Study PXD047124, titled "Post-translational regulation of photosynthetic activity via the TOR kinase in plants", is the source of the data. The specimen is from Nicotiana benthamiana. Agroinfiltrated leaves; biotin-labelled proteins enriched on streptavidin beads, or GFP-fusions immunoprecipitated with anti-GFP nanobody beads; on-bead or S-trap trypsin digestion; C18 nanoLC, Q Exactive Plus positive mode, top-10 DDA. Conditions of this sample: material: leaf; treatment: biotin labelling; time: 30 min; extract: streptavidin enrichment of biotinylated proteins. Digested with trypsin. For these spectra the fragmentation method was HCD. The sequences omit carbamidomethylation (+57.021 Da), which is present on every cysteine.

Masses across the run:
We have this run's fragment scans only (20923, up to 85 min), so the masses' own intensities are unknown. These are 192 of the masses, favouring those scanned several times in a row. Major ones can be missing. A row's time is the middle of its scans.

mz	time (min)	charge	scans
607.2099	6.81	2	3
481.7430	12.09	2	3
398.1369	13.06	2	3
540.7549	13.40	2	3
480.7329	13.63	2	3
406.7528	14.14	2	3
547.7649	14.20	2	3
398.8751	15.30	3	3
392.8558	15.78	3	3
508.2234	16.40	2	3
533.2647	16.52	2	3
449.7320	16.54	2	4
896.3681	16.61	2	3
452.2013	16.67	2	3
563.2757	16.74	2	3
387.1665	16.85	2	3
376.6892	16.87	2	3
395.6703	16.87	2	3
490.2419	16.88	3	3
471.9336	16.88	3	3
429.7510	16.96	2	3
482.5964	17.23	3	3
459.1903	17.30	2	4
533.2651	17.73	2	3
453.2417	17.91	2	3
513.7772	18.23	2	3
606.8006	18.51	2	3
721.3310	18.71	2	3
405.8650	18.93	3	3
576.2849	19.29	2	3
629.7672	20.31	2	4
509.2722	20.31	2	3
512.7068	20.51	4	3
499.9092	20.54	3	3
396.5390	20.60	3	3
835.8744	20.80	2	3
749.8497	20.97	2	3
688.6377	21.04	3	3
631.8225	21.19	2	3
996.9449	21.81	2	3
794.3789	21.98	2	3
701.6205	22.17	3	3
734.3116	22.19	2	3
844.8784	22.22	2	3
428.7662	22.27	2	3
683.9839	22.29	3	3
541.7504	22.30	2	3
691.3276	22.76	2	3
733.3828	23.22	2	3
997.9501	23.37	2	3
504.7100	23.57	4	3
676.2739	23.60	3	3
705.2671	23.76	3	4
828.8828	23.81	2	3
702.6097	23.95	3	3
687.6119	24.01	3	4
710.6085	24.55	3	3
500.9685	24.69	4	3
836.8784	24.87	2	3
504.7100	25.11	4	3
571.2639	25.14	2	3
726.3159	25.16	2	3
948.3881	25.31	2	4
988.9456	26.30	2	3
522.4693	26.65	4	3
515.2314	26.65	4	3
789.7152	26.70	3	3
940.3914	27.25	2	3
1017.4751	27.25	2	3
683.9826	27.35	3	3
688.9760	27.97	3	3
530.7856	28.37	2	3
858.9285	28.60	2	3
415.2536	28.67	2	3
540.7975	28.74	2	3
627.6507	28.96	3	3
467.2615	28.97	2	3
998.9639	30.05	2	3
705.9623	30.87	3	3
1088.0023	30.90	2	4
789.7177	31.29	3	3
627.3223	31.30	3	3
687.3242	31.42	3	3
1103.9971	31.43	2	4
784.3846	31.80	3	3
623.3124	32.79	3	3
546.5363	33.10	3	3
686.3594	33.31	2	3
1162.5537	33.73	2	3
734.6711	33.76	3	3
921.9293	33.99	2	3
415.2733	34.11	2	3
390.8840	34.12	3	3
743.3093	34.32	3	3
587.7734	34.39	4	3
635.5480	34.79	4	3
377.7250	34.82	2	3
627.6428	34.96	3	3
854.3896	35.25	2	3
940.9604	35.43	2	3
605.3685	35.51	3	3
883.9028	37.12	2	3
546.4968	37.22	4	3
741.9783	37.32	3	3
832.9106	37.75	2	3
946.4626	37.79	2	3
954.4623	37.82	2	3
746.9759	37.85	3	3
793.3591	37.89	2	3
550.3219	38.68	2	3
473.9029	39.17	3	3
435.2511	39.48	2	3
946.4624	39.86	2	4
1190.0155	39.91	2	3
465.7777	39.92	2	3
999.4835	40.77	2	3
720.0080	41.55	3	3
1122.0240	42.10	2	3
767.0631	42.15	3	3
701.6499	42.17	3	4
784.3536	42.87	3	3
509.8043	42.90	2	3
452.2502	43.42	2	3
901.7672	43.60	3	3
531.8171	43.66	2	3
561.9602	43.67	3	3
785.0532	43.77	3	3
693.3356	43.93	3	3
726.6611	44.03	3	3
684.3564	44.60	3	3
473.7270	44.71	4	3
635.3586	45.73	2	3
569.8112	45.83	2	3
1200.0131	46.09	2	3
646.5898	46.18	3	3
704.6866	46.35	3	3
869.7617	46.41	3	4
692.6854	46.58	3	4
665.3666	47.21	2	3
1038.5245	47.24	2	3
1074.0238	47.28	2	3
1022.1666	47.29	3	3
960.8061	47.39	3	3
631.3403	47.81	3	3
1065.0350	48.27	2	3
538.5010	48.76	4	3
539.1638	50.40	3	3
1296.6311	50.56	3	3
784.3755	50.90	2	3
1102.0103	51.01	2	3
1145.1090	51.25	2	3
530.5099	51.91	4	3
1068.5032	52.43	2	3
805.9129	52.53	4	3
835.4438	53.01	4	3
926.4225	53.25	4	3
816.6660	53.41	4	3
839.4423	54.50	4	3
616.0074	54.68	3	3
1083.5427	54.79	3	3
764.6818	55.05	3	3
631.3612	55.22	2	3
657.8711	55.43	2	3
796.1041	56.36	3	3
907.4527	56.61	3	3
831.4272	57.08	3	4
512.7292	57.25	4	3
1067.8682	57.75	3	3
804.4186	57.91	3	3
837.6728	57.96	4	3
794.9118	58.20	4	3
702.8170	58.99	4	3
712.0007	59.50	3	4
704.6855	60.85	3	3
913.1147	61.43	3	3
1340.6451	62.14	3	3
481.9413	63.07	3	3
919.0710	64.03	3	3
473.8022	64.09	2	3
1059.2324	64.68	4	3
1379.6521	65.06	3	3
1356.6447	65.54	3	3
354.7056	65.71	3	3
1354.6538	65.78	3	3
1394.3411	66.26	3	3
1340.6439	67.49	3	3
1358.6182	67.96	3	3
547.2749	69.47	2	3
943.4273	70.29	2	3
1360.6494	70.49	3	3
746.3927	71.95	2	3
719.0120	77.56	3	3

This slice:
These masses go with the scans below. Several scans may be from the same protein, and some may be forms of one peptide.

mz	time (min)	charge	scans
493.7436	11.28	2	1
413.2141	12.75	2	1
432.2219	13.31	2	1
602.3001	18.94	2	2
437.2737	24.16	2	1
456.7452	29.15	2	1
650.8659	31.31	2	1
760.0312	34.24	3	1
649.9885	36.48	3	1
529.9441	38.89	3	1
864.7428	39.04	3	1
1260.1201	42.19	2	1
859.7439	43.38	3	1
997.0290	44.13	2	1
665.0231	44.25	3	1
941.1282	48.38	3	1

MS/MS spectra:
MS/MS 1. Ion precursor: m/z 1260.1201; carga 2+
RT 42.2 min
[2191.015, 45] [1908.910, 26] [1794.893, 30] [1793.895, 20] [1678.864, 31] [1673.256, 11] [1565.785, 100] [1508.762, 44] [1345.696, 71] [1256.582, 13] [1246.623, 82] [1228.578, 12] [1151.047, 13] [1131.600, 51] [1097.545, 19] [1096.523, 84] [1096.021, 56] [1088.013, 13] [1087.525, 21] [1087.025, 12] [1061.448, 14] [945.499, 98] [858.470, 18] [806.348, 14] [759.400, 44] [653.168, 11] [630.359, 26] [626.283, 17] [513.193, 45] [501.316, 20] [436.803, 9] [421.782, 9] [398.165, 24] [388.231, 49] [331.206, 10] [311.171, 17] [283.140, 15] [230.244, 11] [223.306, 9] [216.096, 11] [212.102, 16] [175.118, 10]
Fragment annotation: 175.118 = y1+, 331.206 = y3+, 388.231 = y4+, 501.316 = y5+, 630.359 = y6+, 759.400 = y7+, 858.470 = y8+, 945.499 = y9+, 1131.600 = y11+, 1246.623 = y12+, 1345.696 = y13+, 1508.762 = y14+, 1565.785 = y15+, 1678.864 = y16+, 1793.895 = y17+, 1908.910 = y18+, 2191.015 = y21+, 1096.021 = y21++, 1087.025 = y21-H2O++, 1087.525 = y21-NH3++, 1151.047 = y22-H2O++, 311.171 = b3-H2O+, 1256.582 = b12-NH3+, 212.102 = int PN, 216.096 = int SQ, 283.140 = int PNA, 398.165 = int PNAD, 513.193 = int PNADD, 626.283 = int PNADDL, 1096.523 = y21++ M+1, 1794.893 = y17+ M+1
Peptide call: LSQPNADDLGYVDSVSVEEIGGVR
Estimated confidence: 99%

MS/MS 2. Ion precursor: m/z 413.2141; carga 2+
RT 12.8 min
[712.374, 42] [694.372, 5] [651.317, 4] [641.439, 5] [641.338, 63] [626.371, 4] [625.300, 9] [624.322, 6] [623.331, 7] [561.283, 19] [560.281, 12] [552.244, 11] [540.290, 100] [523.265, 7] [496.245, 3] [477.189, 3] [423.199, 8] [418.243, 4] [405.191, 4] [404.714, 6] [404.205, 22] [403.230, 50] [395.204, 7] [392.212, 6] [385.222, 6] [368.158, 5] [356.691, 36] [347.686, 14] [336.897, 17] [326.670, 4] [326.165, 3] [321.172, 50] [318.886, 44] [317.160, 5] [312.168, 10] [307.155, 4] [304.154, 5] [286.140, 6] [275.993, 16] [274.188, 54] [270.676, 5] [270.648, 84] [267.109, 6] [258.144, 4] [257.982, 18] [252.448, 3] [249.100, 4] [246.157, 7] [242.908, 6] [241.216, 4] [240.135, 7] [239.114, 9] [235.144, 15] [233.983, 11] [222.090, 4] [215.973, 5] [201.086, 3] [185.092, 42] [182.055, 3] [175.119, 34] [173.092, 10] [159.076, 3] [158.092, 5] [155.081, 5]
Fragment annotation: 175.119 = y1+, 274.188 = y2+, 403.230 = y3+, 540.290 = y4+, 270.648 = y4++, 641.338 = y5+, 321.172 = y5++, 712.374 = y6+, 356.691 = y6++, 185.092 = b2+, 286.140 = b3+, 423.199 = b4+, 552.244 = b5+, 158.092 = y1-NH3+, 385.222 = y3-H2O+, 523.265 = y4-NH3+, 623.331 = y5-H2O+, 312.168 = y5-H2O++, 347.686 = y6-H2O++, 405.191 = b4-H2O+, 258.144 = a3+, 395.204 = a4+, 155.081 = int AT-H2O, 173.092 = int AT, 239.114 = int TH, 249.100 = int HE-H2O, 267.109 = int HE, 368.158 = int THE
Peptide call: [+42.0106]-AATHEVR
Estimated confidence: 99%

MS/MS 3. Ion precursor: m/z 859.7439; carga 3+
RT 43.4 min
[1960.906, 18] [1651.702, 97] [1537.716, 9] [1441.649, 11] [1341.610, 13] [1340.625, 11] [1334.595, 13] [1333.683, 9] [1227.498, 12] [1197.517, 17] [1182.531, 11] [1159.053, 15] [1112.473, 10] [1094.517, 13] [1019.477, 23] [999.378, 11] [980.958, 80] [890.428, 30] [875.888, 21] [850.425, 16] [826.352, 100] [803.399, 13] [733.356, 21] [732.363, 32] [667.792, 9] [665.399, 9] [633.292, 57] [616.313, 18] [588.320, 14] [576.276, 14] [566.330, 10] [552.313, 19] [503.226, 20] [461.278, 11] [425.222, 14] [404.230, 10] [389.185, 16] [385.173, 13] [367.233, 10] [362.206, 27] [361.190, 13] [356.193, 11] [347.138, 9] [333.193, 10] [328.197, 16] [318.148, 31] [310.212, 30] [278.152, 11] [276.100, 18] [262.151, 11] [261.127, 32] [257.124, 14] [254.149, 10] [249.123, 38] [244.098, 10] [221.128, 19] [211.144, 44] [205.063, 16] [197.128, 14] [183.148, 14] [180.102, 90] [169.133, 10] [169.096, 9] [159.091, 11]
Fragment annotation: 278.152 = y2+, 425.222 = y3+, 1197.517 = y10+, 667.792 = y11++, 1651.702 = y14+, 826.352 = y14++, 875.888 = y15++, 1960.906 = y17+, 980.958 = y17++, 1094.517 = y20++, 261.127 = b2+, 318.148 = b3+, 389.185 = b4+, 616.313 = b7+, 197.128 = b2-CH4SO+, 254.149 = b3-CH4SO+, 552.313 = b7-CH4SO+, 361.190 = a4+, 588.320 = a7+, 257.124 = int GAAG, 276.100 = int M[+15.9949]GA, 310.212 = int VPL, 347.138 = int M[+15.9949]GAA, 367.233 = int GVPL
Peptide call: IM[+15.9949]GAAGVPLVPGYHGDEQDIDFMK picked at isotope +1
Estimated confidence: 90%

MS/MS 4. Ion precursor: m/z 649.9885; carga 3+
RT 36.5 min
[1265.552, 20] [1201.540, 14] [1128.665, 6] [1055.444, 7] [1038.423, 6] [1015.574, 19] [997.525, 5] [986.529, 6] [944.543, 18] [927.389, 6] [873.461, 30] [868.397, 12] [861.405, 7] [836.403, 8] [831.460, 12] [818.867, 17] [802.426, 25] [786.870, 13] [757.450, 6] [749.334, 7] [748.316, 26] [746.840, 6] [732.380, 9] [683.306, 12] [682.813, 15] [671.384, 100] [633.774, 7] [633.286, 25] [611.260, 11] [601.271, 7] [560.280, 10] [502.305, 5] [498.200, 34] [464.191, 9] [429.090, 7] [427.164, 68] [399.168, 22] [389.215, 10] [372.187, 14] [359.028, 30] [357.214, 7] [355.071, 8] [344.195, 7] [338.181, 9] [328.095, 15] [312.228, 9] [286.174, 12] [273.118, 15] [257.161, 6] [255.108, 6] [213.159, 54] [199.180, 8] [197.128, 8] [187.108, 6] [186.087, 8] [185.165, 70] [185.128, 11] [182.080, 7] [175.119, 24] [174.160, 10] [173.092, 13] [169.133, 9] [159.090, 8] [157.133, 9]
Fragment annotation: 175.119 = y1+, 464.191 = y3+, 611.260 = y4+, 748.316 = y5+, 861.405 = y6+, 1265.552 = y10+, 682.813 = y11++, 746.840 = y13++, 818.867 = y15++, 868.397 = y16++, 213.159 = b2+, 312.228 = b3+, 1201.540 = y10-CH4SO+, 786.870 = y15-CH4SO++, 836.403 = y16-CH4SO++, 185.165 = a2+, 186.087 = int GGA, 273.118 = int SGGA
Peptide call: VIVSGGAVGEM[+15.9949]ALHFCER
Estimated confidence: 99%
Probable co-eluting peptide: TAIAIDTILNQK, 2+, precursor 650.88. Ions: 173.092 = b2+, 286.174 = b3+, 357.214 = b4+, 389.215 = y3+, 831.460 = y7+, 944.543 = y8+, 1015.574 = y9+, 1128.665 = y10+

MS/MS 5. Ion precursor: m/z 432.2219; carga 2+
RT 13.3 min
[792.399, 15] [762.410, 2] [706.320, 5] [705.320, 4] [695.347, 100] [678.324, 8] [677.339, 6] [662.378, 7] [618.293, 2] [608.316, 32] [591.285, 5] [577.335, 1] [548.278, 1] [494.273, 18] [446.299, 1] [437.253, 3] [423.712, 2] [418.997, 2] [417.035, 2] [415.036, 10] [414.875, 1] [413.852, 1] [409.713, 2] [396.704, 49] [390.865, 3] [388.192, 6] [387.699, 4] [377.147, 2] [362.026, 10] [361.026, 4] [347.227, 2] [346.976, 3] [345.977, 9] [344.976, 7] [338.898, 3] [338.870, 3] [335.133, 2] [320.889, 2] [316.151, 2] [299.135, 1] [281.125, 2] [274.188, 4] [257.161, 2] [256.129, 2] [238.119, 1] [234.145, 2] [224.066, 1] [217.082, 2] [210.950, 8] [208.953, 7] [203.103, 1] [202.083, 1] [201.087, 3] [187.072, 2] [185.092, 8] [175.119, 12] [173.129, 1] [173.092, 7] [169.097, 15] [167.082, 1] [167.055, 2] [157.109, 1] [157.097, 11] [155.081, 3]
Fragment annotation: 175.119 = y1+, 274.188 = y2+, 437.253 = y3+, 494.273 = y4+, 608.316 = y5+, 695.347 = y6+, 792.399 = y7+, 396.704 = y7++, 169.097 = b2+, 256.129 = b3+, 157.109 = y1-H2O+, 257.161 = y2-NH3+, 591.285 = y5-NH3+, 677.339 = y6-H2O+, 678.324 = y6-NH3+, 387.699 = y7-H2O++, 388.192 = y7-NH3++, 238.119 = b3-H2O+, 423.712 = parent-NH3++, 157.097 = int PS-CO, 167.082 = int PS-H2O, 185.092 = int PS, 202.083 = int SN, 281.125 = int PSN-H2O, 299.135 = int PSN, 335.133 = int NGY, 618.293 = int PSNGYV
Peptide call: APSNGYVR
Estimated confidence: 99%

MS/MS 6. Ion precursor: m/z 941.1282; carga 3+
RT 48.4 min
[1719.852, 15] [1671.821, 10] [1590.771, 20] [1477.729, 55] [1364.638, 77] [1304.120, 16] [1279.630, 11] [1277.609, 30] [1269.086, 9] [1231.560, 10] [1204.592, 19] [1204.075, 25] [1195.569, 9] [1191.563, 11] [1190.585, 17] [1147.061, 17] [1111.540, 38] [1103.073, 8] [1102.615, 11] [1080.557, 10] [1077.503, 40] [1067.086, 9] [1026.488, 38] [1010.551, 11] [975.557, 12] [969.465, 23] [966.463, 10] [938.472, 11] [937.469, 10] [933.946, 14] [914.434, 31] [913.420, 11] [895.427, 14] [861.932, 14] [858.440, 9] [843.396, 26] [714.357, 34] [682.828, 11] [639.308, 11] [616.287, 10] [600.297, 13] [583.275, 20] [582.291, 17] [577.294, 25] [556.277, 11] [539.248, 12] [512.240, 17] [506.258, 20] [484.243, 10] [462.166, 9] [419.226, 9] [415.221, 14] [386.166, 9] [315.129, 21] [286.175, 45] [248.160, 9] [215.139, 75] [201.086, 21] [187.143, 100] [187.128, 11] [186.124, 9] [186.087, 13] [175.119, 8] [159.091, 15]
Fragment annotation: 248.160 = y2+, 419.226 = y4+, 506.258 = y5+, 577.294 = y6+, 714.357 = y7+, 843.396 = y8+, 914.434 = y9+, 1077.503 = y10+, 539.248 = y10++, 1190.585 = y11+, 1277.609 = y12+, 639.308 = y12++, 1364.638 = y13+, 682.828 = y13++, 1477.729 = y14+, 1719.852 = y16+, 933.946 = y17++, 969.465 = y18++, 1026.488 = y19++, 1111.540 = y21++, 1147.061 = y22++, 1204.075 = y23++, 1304.120 = y25++, 215.139 = b2+, 286.175 = b3+, 415.221 = b4+, 600.297 = b6+, 1231.560 = b12+, 1195.569 = y23-NH3++, 512.240 = b5-NH3+, 582.291 = b6-H2O+, 583.275 = b6-NH3+, 937.469 = b10-H2O+, 187.143 = a2+, 186.087 = int NA, 201.086 = int AE, 315.129 = int AEN, 386.166 = int AENA, 462.166 = int NAM[+15.9949]E, 938.472 = b10-H2O+ M+1
Peptide call: TLAENAGLNAM[+15.9949]EIISSLYAEHASGNTK
Estimated confidence: 99%

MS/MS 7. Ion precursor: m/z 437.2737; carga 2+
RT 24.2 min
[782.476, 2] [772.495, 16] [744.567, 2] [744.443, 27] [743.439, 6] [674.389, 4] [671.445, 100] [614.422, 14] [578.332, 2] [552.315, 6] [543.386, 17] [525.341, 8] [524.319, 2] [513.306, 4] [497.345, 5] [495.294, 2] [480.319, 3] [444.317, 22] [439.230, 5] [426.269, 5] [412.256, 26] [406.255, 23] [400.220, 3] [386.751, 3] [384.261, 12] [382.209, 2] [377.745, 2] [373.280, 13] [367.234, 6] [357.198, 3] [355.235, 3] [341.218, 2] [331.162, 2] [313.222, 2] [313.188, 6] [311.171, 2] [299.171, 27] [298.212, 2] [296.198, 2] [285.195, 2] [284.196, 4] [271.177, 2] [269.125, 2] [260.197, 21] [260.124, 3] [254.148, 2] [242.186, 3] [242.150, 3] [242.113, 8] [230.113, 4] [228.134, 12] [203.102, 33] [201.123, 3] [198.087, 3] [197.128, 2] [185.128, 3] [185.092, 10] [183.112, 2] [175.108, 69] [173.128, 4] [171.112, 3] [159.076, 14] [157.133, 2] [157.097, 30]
Fragment annotation: 260.197 = y2+, 373.280 = y3+, 444.317 = y4+, 543.386 = y5+, 614.422 = y6+, 671.445 = y7+, 772.495 = y8+, 386.751 = y8++, 203.102 = b2+, 260.124 = b3+, 331.162 = b4+, 242.186 = y2-H2O+, 377.745 = y8-H2O++, 185.092 = b2-H2O+, 242.113 = b3-H2O+, 175.108 = a2+, 157.133 = int AL-CO, 159.076 = int TG, 171.112 = int AV, 185.128 = int AL, 228.134 = int GAV, 230.113 = int TGA, 242.150 = int AVA, 284.196 = int VAL, 298.212 = int ALL, 299.171 = int GAVA, 355.235 = int AVAL
Peptide call: TTGAVALLK
Estimated confidence: 99%

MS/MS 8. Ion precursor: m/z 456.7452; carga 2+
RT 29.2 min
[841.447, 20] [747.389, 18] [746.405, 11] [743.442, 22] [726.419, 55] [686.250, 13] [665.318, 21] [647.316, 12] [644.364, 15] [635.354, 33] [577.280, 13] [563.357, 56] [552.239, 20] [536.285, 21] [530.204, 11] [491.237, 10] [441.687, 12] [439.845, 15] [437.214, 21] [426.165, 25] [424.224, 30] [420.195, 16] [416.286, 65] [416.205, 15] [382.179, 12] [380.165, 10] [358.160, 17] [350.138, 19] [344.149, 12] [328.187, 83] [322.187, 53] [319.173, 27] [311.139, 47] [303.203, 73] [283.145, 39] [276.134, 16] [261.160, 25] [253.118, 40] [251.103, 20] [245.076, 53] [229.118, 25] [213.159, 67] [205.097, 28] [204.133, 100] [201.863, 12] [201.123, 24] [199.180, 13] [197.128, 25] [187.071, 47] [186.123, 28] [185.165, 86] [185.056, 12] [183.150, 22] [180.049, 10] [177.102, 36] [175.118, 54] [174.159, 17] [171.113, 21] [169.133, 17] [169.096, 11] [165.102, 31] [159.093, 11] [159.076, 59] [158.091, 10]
Fragment annotation: 204.133 = y2+, 303.203 = y3+, 416.286 = y4+, 563.357 = y5+, 726.419 = y6+, 841.447 = y7+, 187.071 = b2+, 350.138 = b3+, 186.123 = y2-H2O+, 159.076 = a2+, 424.224 = int YFL, 426.165 = int DYF
Peptide call: ADYFLVGK
Estimated confidence: 99%

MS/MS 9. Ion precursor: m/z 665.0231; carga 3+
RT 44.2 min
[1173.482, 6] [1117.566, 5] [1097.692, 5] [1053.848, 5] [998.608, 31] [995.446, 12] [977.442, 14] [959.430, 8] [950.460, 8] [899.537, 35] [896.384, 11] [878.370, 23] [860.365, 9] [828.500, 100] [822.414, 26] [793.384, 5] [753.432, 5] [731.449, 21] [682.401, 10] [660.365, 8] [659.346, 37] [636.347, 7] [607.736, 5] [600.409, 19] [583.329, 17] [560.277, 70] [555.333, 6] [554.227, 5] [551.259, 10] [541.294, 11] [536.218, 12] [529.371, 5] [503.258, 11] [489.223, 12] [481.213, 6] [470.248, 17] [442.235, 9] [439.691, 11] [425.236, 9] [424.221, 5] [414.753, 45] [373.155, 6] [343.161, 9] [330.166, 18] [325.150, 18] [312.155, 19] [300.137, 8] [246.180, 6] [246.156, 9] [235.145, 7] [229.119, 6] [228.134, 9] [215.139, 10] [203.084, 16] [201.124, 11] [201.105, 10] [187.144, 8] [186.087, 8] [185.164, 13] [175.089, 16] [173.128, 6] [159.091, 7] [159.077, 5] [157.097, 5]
Fragment annotation: 246.180 = y2+, 529.371 = y5+, 600.409 = y6+, 731.449 = y7+, 828.500 = y8+, 414.753 = y8++, 899.537 = y9+, 998.608 = y10+, 203.084 = b2+, 554.227 = b5+, 896.384 = b9+, 995.446 = b10+, 373.155 = b4-H2O+, 536.218 = b5-H2O+, 878.370 = b9-H2O+, 977.442 = b10-H2O+, 175.089 = a2+, 659.346 = parent-NH3+++, 159.077 = int GT, 173.128 = int TV-CO, 201.124 = int TV, 300.137 = int APM, 343.161 = int PSGT, 541.294 = int PSGTVV, 583.329 = int PMAGLL
Peptide call: MATSYPSGTVVAPMAGLLVK
Estimated confidence: 99%

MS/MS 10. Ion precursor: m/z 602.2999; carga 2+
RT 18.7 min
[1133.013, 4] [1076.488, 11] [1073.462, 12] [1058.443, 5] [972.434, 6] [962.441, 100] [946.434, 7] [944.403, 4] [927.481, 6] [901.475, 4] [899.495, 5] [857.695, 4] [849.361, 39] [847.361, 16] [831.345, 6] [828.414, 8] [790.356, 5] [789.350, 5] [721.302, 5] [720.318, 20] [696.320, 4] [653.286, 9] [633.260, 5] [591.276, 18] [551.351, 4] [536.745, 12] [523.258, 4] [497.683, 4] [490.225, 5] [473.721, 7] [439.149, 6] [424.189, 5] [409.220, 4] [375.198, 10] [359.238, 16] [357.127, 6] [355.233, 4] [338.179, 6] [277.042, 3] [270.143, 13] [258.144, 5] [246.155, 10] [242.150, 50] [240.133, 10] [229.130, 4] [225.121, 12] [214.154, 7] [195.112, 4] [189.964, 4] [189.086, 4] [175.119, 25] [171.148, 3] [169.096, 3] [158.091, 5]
Fragment annotation: 175.119 = y1+, 246.155 = y2+, 375.198 = y3+, 490.225 = y4+, 591.276 = y5+, 720.318 = y6+, 849.361 = y7+, 962.441 = y8+, 242.150 = b2+, 355.233 = b3+, 158.091 = y1-NH3+, 229.130 = y2-NH3+, 831.345 = y7-H2O+, 1073.462 = y9-NH3+, 536.745 = y9-H2O++, 225.121 = b2-NH3+, 214.154 = a2+
Peptide call: IQIEETDEAR
Estimated confidence: 90%

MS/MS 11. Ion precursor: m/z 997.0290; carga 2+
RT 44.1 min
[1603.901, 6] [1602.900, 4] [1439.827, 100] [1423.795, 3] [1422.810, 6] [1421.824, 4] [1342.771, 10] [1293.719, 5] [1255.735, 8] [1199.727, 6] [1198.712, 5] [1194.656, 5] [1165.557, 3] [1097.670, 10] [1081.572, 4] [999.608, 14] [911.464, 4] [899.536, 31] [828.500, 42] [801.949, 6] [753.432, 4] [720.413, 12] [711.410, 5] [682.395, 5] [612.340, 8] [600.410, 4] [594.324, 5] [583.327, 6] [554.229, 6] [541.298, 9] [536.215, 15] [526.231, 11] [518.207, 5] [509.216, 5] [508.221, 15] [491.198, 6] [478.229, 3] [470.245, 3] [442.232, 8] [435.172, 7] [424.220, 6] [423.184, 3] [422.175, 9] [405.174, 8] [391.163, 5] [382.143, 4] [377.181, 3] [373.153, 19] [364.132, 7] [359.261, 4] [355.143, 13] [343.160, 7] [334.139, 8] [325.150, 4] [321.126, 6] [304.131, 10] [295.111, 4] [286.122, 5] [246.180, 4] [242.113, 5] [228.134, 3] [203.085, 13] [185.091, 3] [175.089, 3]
The same neutral mass as scan 9, at another charge and at about the same time. Recurring here: scan 9's b2+, b5+, y2+, y6+, y8+ and y9+.
Fragment annotation: 246.180 = y2+, 359.261 = y3+, 600.410 = y6+, 828.500 = y8+, 899.536 = y9+, 1097.670 = y11+, 1198.712 = y12+, 1255.735 = y13+, 1342.771 = y14+, 1439.827 = y15+, 720.413 = y15++, 1602.900 = y16+, 801.949 = y16++, 203.085 = b2+, 304.131 = b3+, 391.163 = b4+, 554.229 = b5+, 1165.557 = b12+, 1421.824 = y15-H2O+, 1422.810 = y15-NH3+, 711.410 = y15-H2O++, 286.122 = b3-H2O+, 373.153 = b4-H2O+, 536.215 = b5-H2O+, 175.089 = a2+, 526.231 = a5+, 185.091 = int PS, 242.113 = int PSG, 343.160 = int PSGT, 405.174 = int YPSG, 423.184 = int ATSY, 442.232 = int PSGTV, 470.245 = int PMAGL, 541.298 = int PSGTVV, 583.327 = int PMAGLL, 1603.901 = y16+ M+1
Peptide call: MATSYPSGTVVAPMAGLLVK
Estimated confidence: 99%

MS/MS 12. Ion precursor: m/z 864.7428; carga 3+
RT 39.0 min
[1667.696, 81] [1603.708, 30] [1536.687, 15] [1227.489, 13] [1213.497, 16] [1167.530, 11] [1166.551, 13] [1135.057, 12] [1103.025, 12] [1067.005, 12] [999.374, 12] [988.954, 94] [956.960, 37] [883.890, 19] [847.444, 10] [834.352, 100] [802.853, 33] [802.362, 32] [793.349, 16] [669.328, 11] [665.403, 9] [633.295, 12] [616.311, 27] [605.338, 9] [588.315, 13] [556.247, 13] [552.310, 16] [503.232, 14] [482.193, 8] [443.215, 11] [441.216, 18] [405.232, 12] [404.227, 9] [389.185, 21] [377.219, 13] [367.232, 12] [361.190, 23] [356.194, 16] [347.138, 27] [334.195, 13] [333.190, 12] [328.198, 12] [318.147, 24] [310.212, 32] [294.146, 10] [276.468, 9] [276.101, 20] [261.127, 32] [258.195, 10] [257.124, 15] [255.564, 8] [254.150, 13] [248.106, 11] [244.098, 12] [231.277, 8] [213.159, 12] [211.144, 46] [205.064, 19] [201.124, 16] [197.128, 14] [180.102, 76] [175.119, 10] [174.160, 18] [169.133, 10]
Fragment annotation: 294.146 = y2+, 441.216 = y3+, 556.247 = y4+, 669.328 = y5+, 1213.497 = y10+, 1667.696 = y14+, 834.352 = y14++, 883.890 = y15++, 988.954 = y17++, 1067.005 = y19++, 1166.551 = y22++, 261.127 = b2+, 318.147 = b3+, 389.185 = b4+, 616.311 = b7+, 377.219 = y3-CH4SO+, 1603.708 = y14-CH4SO+, 956.960 = y17-CH4SO++, 197.128 = b2-CH4SO+, 254.150 = b3-CH4SO+, 552.310 = b7-CH4SO+, 361.190 = a4+, 588.315 = a7+, 257.124 = int GAAG, 276.101 = int M[+15.9949]GA, 310.212 = int VPL, 347.138 = int M[+15.9949]GAA, 367.232 = int GVPL
Peptide call: IM[+15.9949]GAAGVPLVPGYHGDEQDIDFM[+15.9949]K
Estimated confidence: 99%

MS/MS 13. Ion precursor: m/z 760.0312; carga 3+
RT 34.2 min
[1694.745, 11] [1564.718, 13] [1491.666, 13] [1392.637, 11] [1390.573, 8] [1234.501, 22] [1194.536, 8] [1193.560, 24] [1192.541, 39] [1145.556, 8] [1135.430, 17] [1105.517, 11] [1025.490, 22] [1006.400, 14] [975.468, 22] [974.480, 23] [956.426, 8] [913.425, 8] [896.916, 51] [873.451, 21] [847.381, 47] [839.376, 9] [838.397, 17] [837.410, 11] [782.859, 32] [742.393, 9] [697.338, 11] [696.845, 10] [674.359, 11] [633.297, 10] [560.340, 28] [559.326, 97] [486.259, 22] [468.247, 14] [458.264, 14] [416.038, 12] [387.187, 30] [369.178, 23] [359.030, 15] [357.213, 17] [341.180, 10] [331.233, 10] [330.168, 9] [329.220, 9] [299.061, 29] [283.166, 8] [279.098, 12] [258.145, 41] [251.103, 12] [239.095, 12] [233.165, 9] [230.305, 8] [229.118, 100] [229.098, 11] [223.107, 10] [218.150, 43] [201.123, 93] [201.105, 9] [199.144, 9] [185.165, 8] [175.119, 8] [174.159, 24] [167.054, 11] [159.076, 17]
Fragment annotation: 218.150 = y2+, 331.233 = y3+, 559.326 = y5+, 674.359 = y6+, 837.410 = y7+, 974.480 = y8+, 1105.517 = y9+, 1192.541 = y10+, 1392.637 = y12+, 696.845 = y12++, 1564.718 = y14+, 782.859 = y14++, 847.381 = y15++, 896.916 = y16++, 1025.490 = y19++, 229.118 = b2+, 330.168 = b3+, 387.187 = b4+, 486.259 = b5+, 369.178 = b4-H2O+, 468.247 = b5-H2O+, 201.123 = a2+, 458.264 = a5+, 159.076 = int TG, 199.144 = int VV, 201.105 = int PM-CO, 229.098 = int PM, 251.103 = int YD-CO, 258.145 = int TGV, 279.098 = int YD, 357.213 = int TGVV
Peptide call: VETGVVEGDTVSMHYDPMIAK
Estimated confidence: 99%

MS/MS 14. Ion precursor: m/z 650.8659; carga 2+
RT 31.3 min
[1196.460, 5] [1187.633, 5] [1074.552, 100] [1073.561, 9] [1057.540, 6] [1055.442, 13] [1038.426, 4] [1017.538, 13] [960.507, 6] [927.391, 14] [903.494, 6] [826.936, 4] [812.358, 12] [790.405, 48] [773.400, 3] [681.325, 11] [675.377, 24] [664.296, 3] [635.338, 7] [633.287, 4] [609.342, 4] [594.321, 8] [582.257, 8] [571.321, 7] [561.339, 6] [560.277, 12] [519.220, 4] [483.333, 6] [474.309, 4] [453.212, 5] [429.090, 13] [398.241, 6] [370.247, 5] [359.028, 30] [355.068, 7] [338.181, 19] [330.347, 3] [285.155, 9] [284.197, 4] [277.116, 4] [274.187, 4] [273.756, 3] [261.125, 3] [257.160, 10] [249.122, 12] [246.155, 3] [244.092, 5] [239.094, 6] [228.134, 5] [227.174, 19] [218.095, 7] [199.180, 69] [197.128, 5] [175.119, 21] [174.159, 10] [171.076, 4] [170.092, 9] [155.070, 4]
Fragment annotation: 175.119 = y1+, 274.187 = y2+, 474.309 = y4+, 561.339 = y5+, 675.377 = y6+, 790.405 = y7+, 903.494 = y8+, 960.507 = y9+, 1017.538 = y10+, 1074.552 = y11+, 1187.633 = y12+, 594.321 = y12++, 227.174 = b2+, 284.197 = b3+, 398.241 = b5+, 257.160 = y2-NH3+, 370.247 = y3-NH3+, 1057.540 = y11-NH3+, 199.180 = a2+, 228.134 = int LGG, 285.155 = int LGGG
Peptide call: LLGGGLN[+0.9840]NSSIVR
Estimated confidence: 98%

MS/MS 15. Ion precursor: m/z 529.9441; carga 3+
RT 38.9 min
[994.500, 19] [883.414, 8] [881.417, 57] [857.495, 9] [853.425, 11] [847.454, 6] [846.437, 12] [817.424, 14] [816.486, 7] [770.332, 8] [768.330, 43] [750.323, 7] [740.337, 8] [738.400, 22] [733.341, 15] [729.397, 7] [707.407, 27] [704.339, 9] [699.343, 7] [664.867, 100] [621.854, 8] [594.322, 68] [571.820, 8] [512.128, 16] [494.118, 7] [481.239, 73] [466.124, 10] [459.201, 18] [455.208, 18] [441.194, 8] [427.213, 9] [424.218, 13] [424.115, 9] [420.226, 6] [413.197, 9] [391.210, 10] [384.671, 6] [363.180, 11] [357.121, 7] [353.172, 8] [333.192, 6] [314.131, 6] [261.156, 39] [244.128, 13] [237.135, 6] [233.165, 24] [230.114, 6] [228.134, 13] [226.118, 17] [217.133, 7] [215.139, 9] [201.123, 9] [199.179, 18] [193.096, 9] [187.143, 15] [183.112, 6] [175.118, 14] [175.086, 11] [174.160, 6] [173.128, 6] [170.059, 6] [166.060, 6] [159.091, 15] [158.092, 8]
Fragment annotation: 261.156 = y2+, 424.218 = y3+, 481.239 = y4+, 594.322 = y5+, 707.407 = y6+, 455.208 = b4+, 768.330 = b7+, 384.671 = b7++, 881.417 = b8+, 994.500 = b9+, 244.128 = y2-NH3+, 391.210 = b4-CH4SO+, 704.339 = b7-CH4SO+, 750.323 = b7-H2O+, 427.213 = a4+, 740.337 = a7+, 853.425 = a8+
Peptide call: M[+15.9949]GLHPSEIIIGYNK
Estimated confidence: 99%

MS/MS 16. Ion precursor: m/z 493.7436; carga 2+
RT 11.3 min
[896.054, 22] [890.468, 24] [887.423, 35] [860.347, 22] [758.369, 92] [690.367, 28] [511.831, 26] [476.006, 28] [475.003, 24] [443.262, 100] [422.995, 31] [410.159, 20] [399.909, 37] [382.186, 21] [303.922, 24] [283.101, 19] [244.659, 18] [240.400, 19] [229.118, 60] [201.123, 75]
Fragment annotation: 443.262 = y4+, 758.369 = y7+, 887.423 = y8+, 229.118 = b2+, 201.123 = a2+
Peptide call: VEAEDPQAK
Estimated confidence: 90%

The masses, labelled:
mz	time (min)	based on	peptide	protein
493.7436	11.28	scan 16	VEAEDPQAK	Alpha-1,4 glucan phosphorylase (A0A1U7WS86)
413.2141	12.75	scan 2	[+42.0106]-AATHEVR	Small ribosomal subunit protein uS2 (A0A1U7XTQ8)
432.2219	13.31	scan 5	APSNGYVR	Methylcrotonoyl-CoA carboxylase subunit alpha, mitochondrial (A0A1U7VDQ2)
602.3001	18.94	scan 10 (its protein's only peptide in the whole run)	IQIEETDEAR	Probable ADP-ribosylation factor GTPase-activating protein AGD8 (A0A1U7YGD3) (rests on one peptide)
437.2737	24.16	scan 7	TTGAVALLK	CCT-theta (A0A1U7XZX0)
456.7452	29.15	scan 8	ADYFLVGK	Alpha-1,4 glucan phosphorylase (A0A1U7WS86)
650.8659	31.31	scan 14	LLGGGLN[+0.9840]NSSIVR	CCT-theta (A0A1U7XZX0)
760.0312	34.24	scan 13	VETGVVEGDTVSMHYDPMIAK	Methylcrotonoyl-CoA carboxylase subunit alpha, mitochondrial (A0A1U7VDQ2)
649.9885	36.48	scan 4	VIVSGGAVGEM[+15.9949]ALHFCER	CCT-theta (A0A1U7XZX0)
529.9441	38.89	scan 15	M[+15.9949]GLHPSEIIIGYNK	CCT-theta (A0A1U7XZX0)
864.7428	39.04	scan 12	IM[+15.9949]GAAGVPLVPGYHGDEQDIDFM[+15.9949]K	Methylcrotonoyl-CoA carboxylase subunit alpha, mitochondrial (A0A1U7VDQ2)
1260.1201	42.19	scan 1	LSQPNADDLGYVDSVSVEEIGGVR	CCT-theta (A0A1U7XZX0)
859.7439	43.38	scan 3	IM[+15.9949]GAAGVPLVPGYHGDEQDIDFMK picked at isotope +1	Methylcrotonoyl-CoA carboxylase subunit alpha, mitochondrial (A0A1U7VDQ2)
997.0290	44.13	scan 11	MATSYPSGTVVAPMAGLLVK	Methylcrotonoyl-CoA carboxylase subunit alpha, mitochondrial (A0A1U7VDQ2)
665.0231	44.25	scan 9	MATSYPSGTVVAPMAGLLVK	Methylcrotonoyl-CoA carboxylase subunit alpha, mitochondrial (A0A1U7VDQ2)
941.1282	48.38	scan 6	TLAENAGLNAM[+15.9949]EIISSLYAEHASGNTK	CCT-theta (A0A1U7XZX0)

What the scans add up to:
- Scans 1, 4, 6, 7, 14 and 15: 6 peptides of CCT-theta (LOC104241930, A0A1U7XZX0, Nicotiana sylvestris). These scans cover residues 116-129, 205-217, 288-305, 325-357 and 449-475 of its 541 residues.
- Scans 3, 5, 9, 11, 12 and 13: 4 peptides of Methylcrotonoyl-CoA carboxylase subunit alpha, mitochondrial (LOC104216169, A0A1U7VDQ2, Nicotiana sylvestris). These scans cover residues 159-182, 407-427, 658-677 and 706-713 of its 734 residues.
- Scans 8 and 16: 2 peptides of Alpha-1,4 glucan phosphorylase (LOC104227105, A0A1U7WS86, Nicotiana sylvestris). These scans cover residues 559-567 and 917-924 of its 982 residues.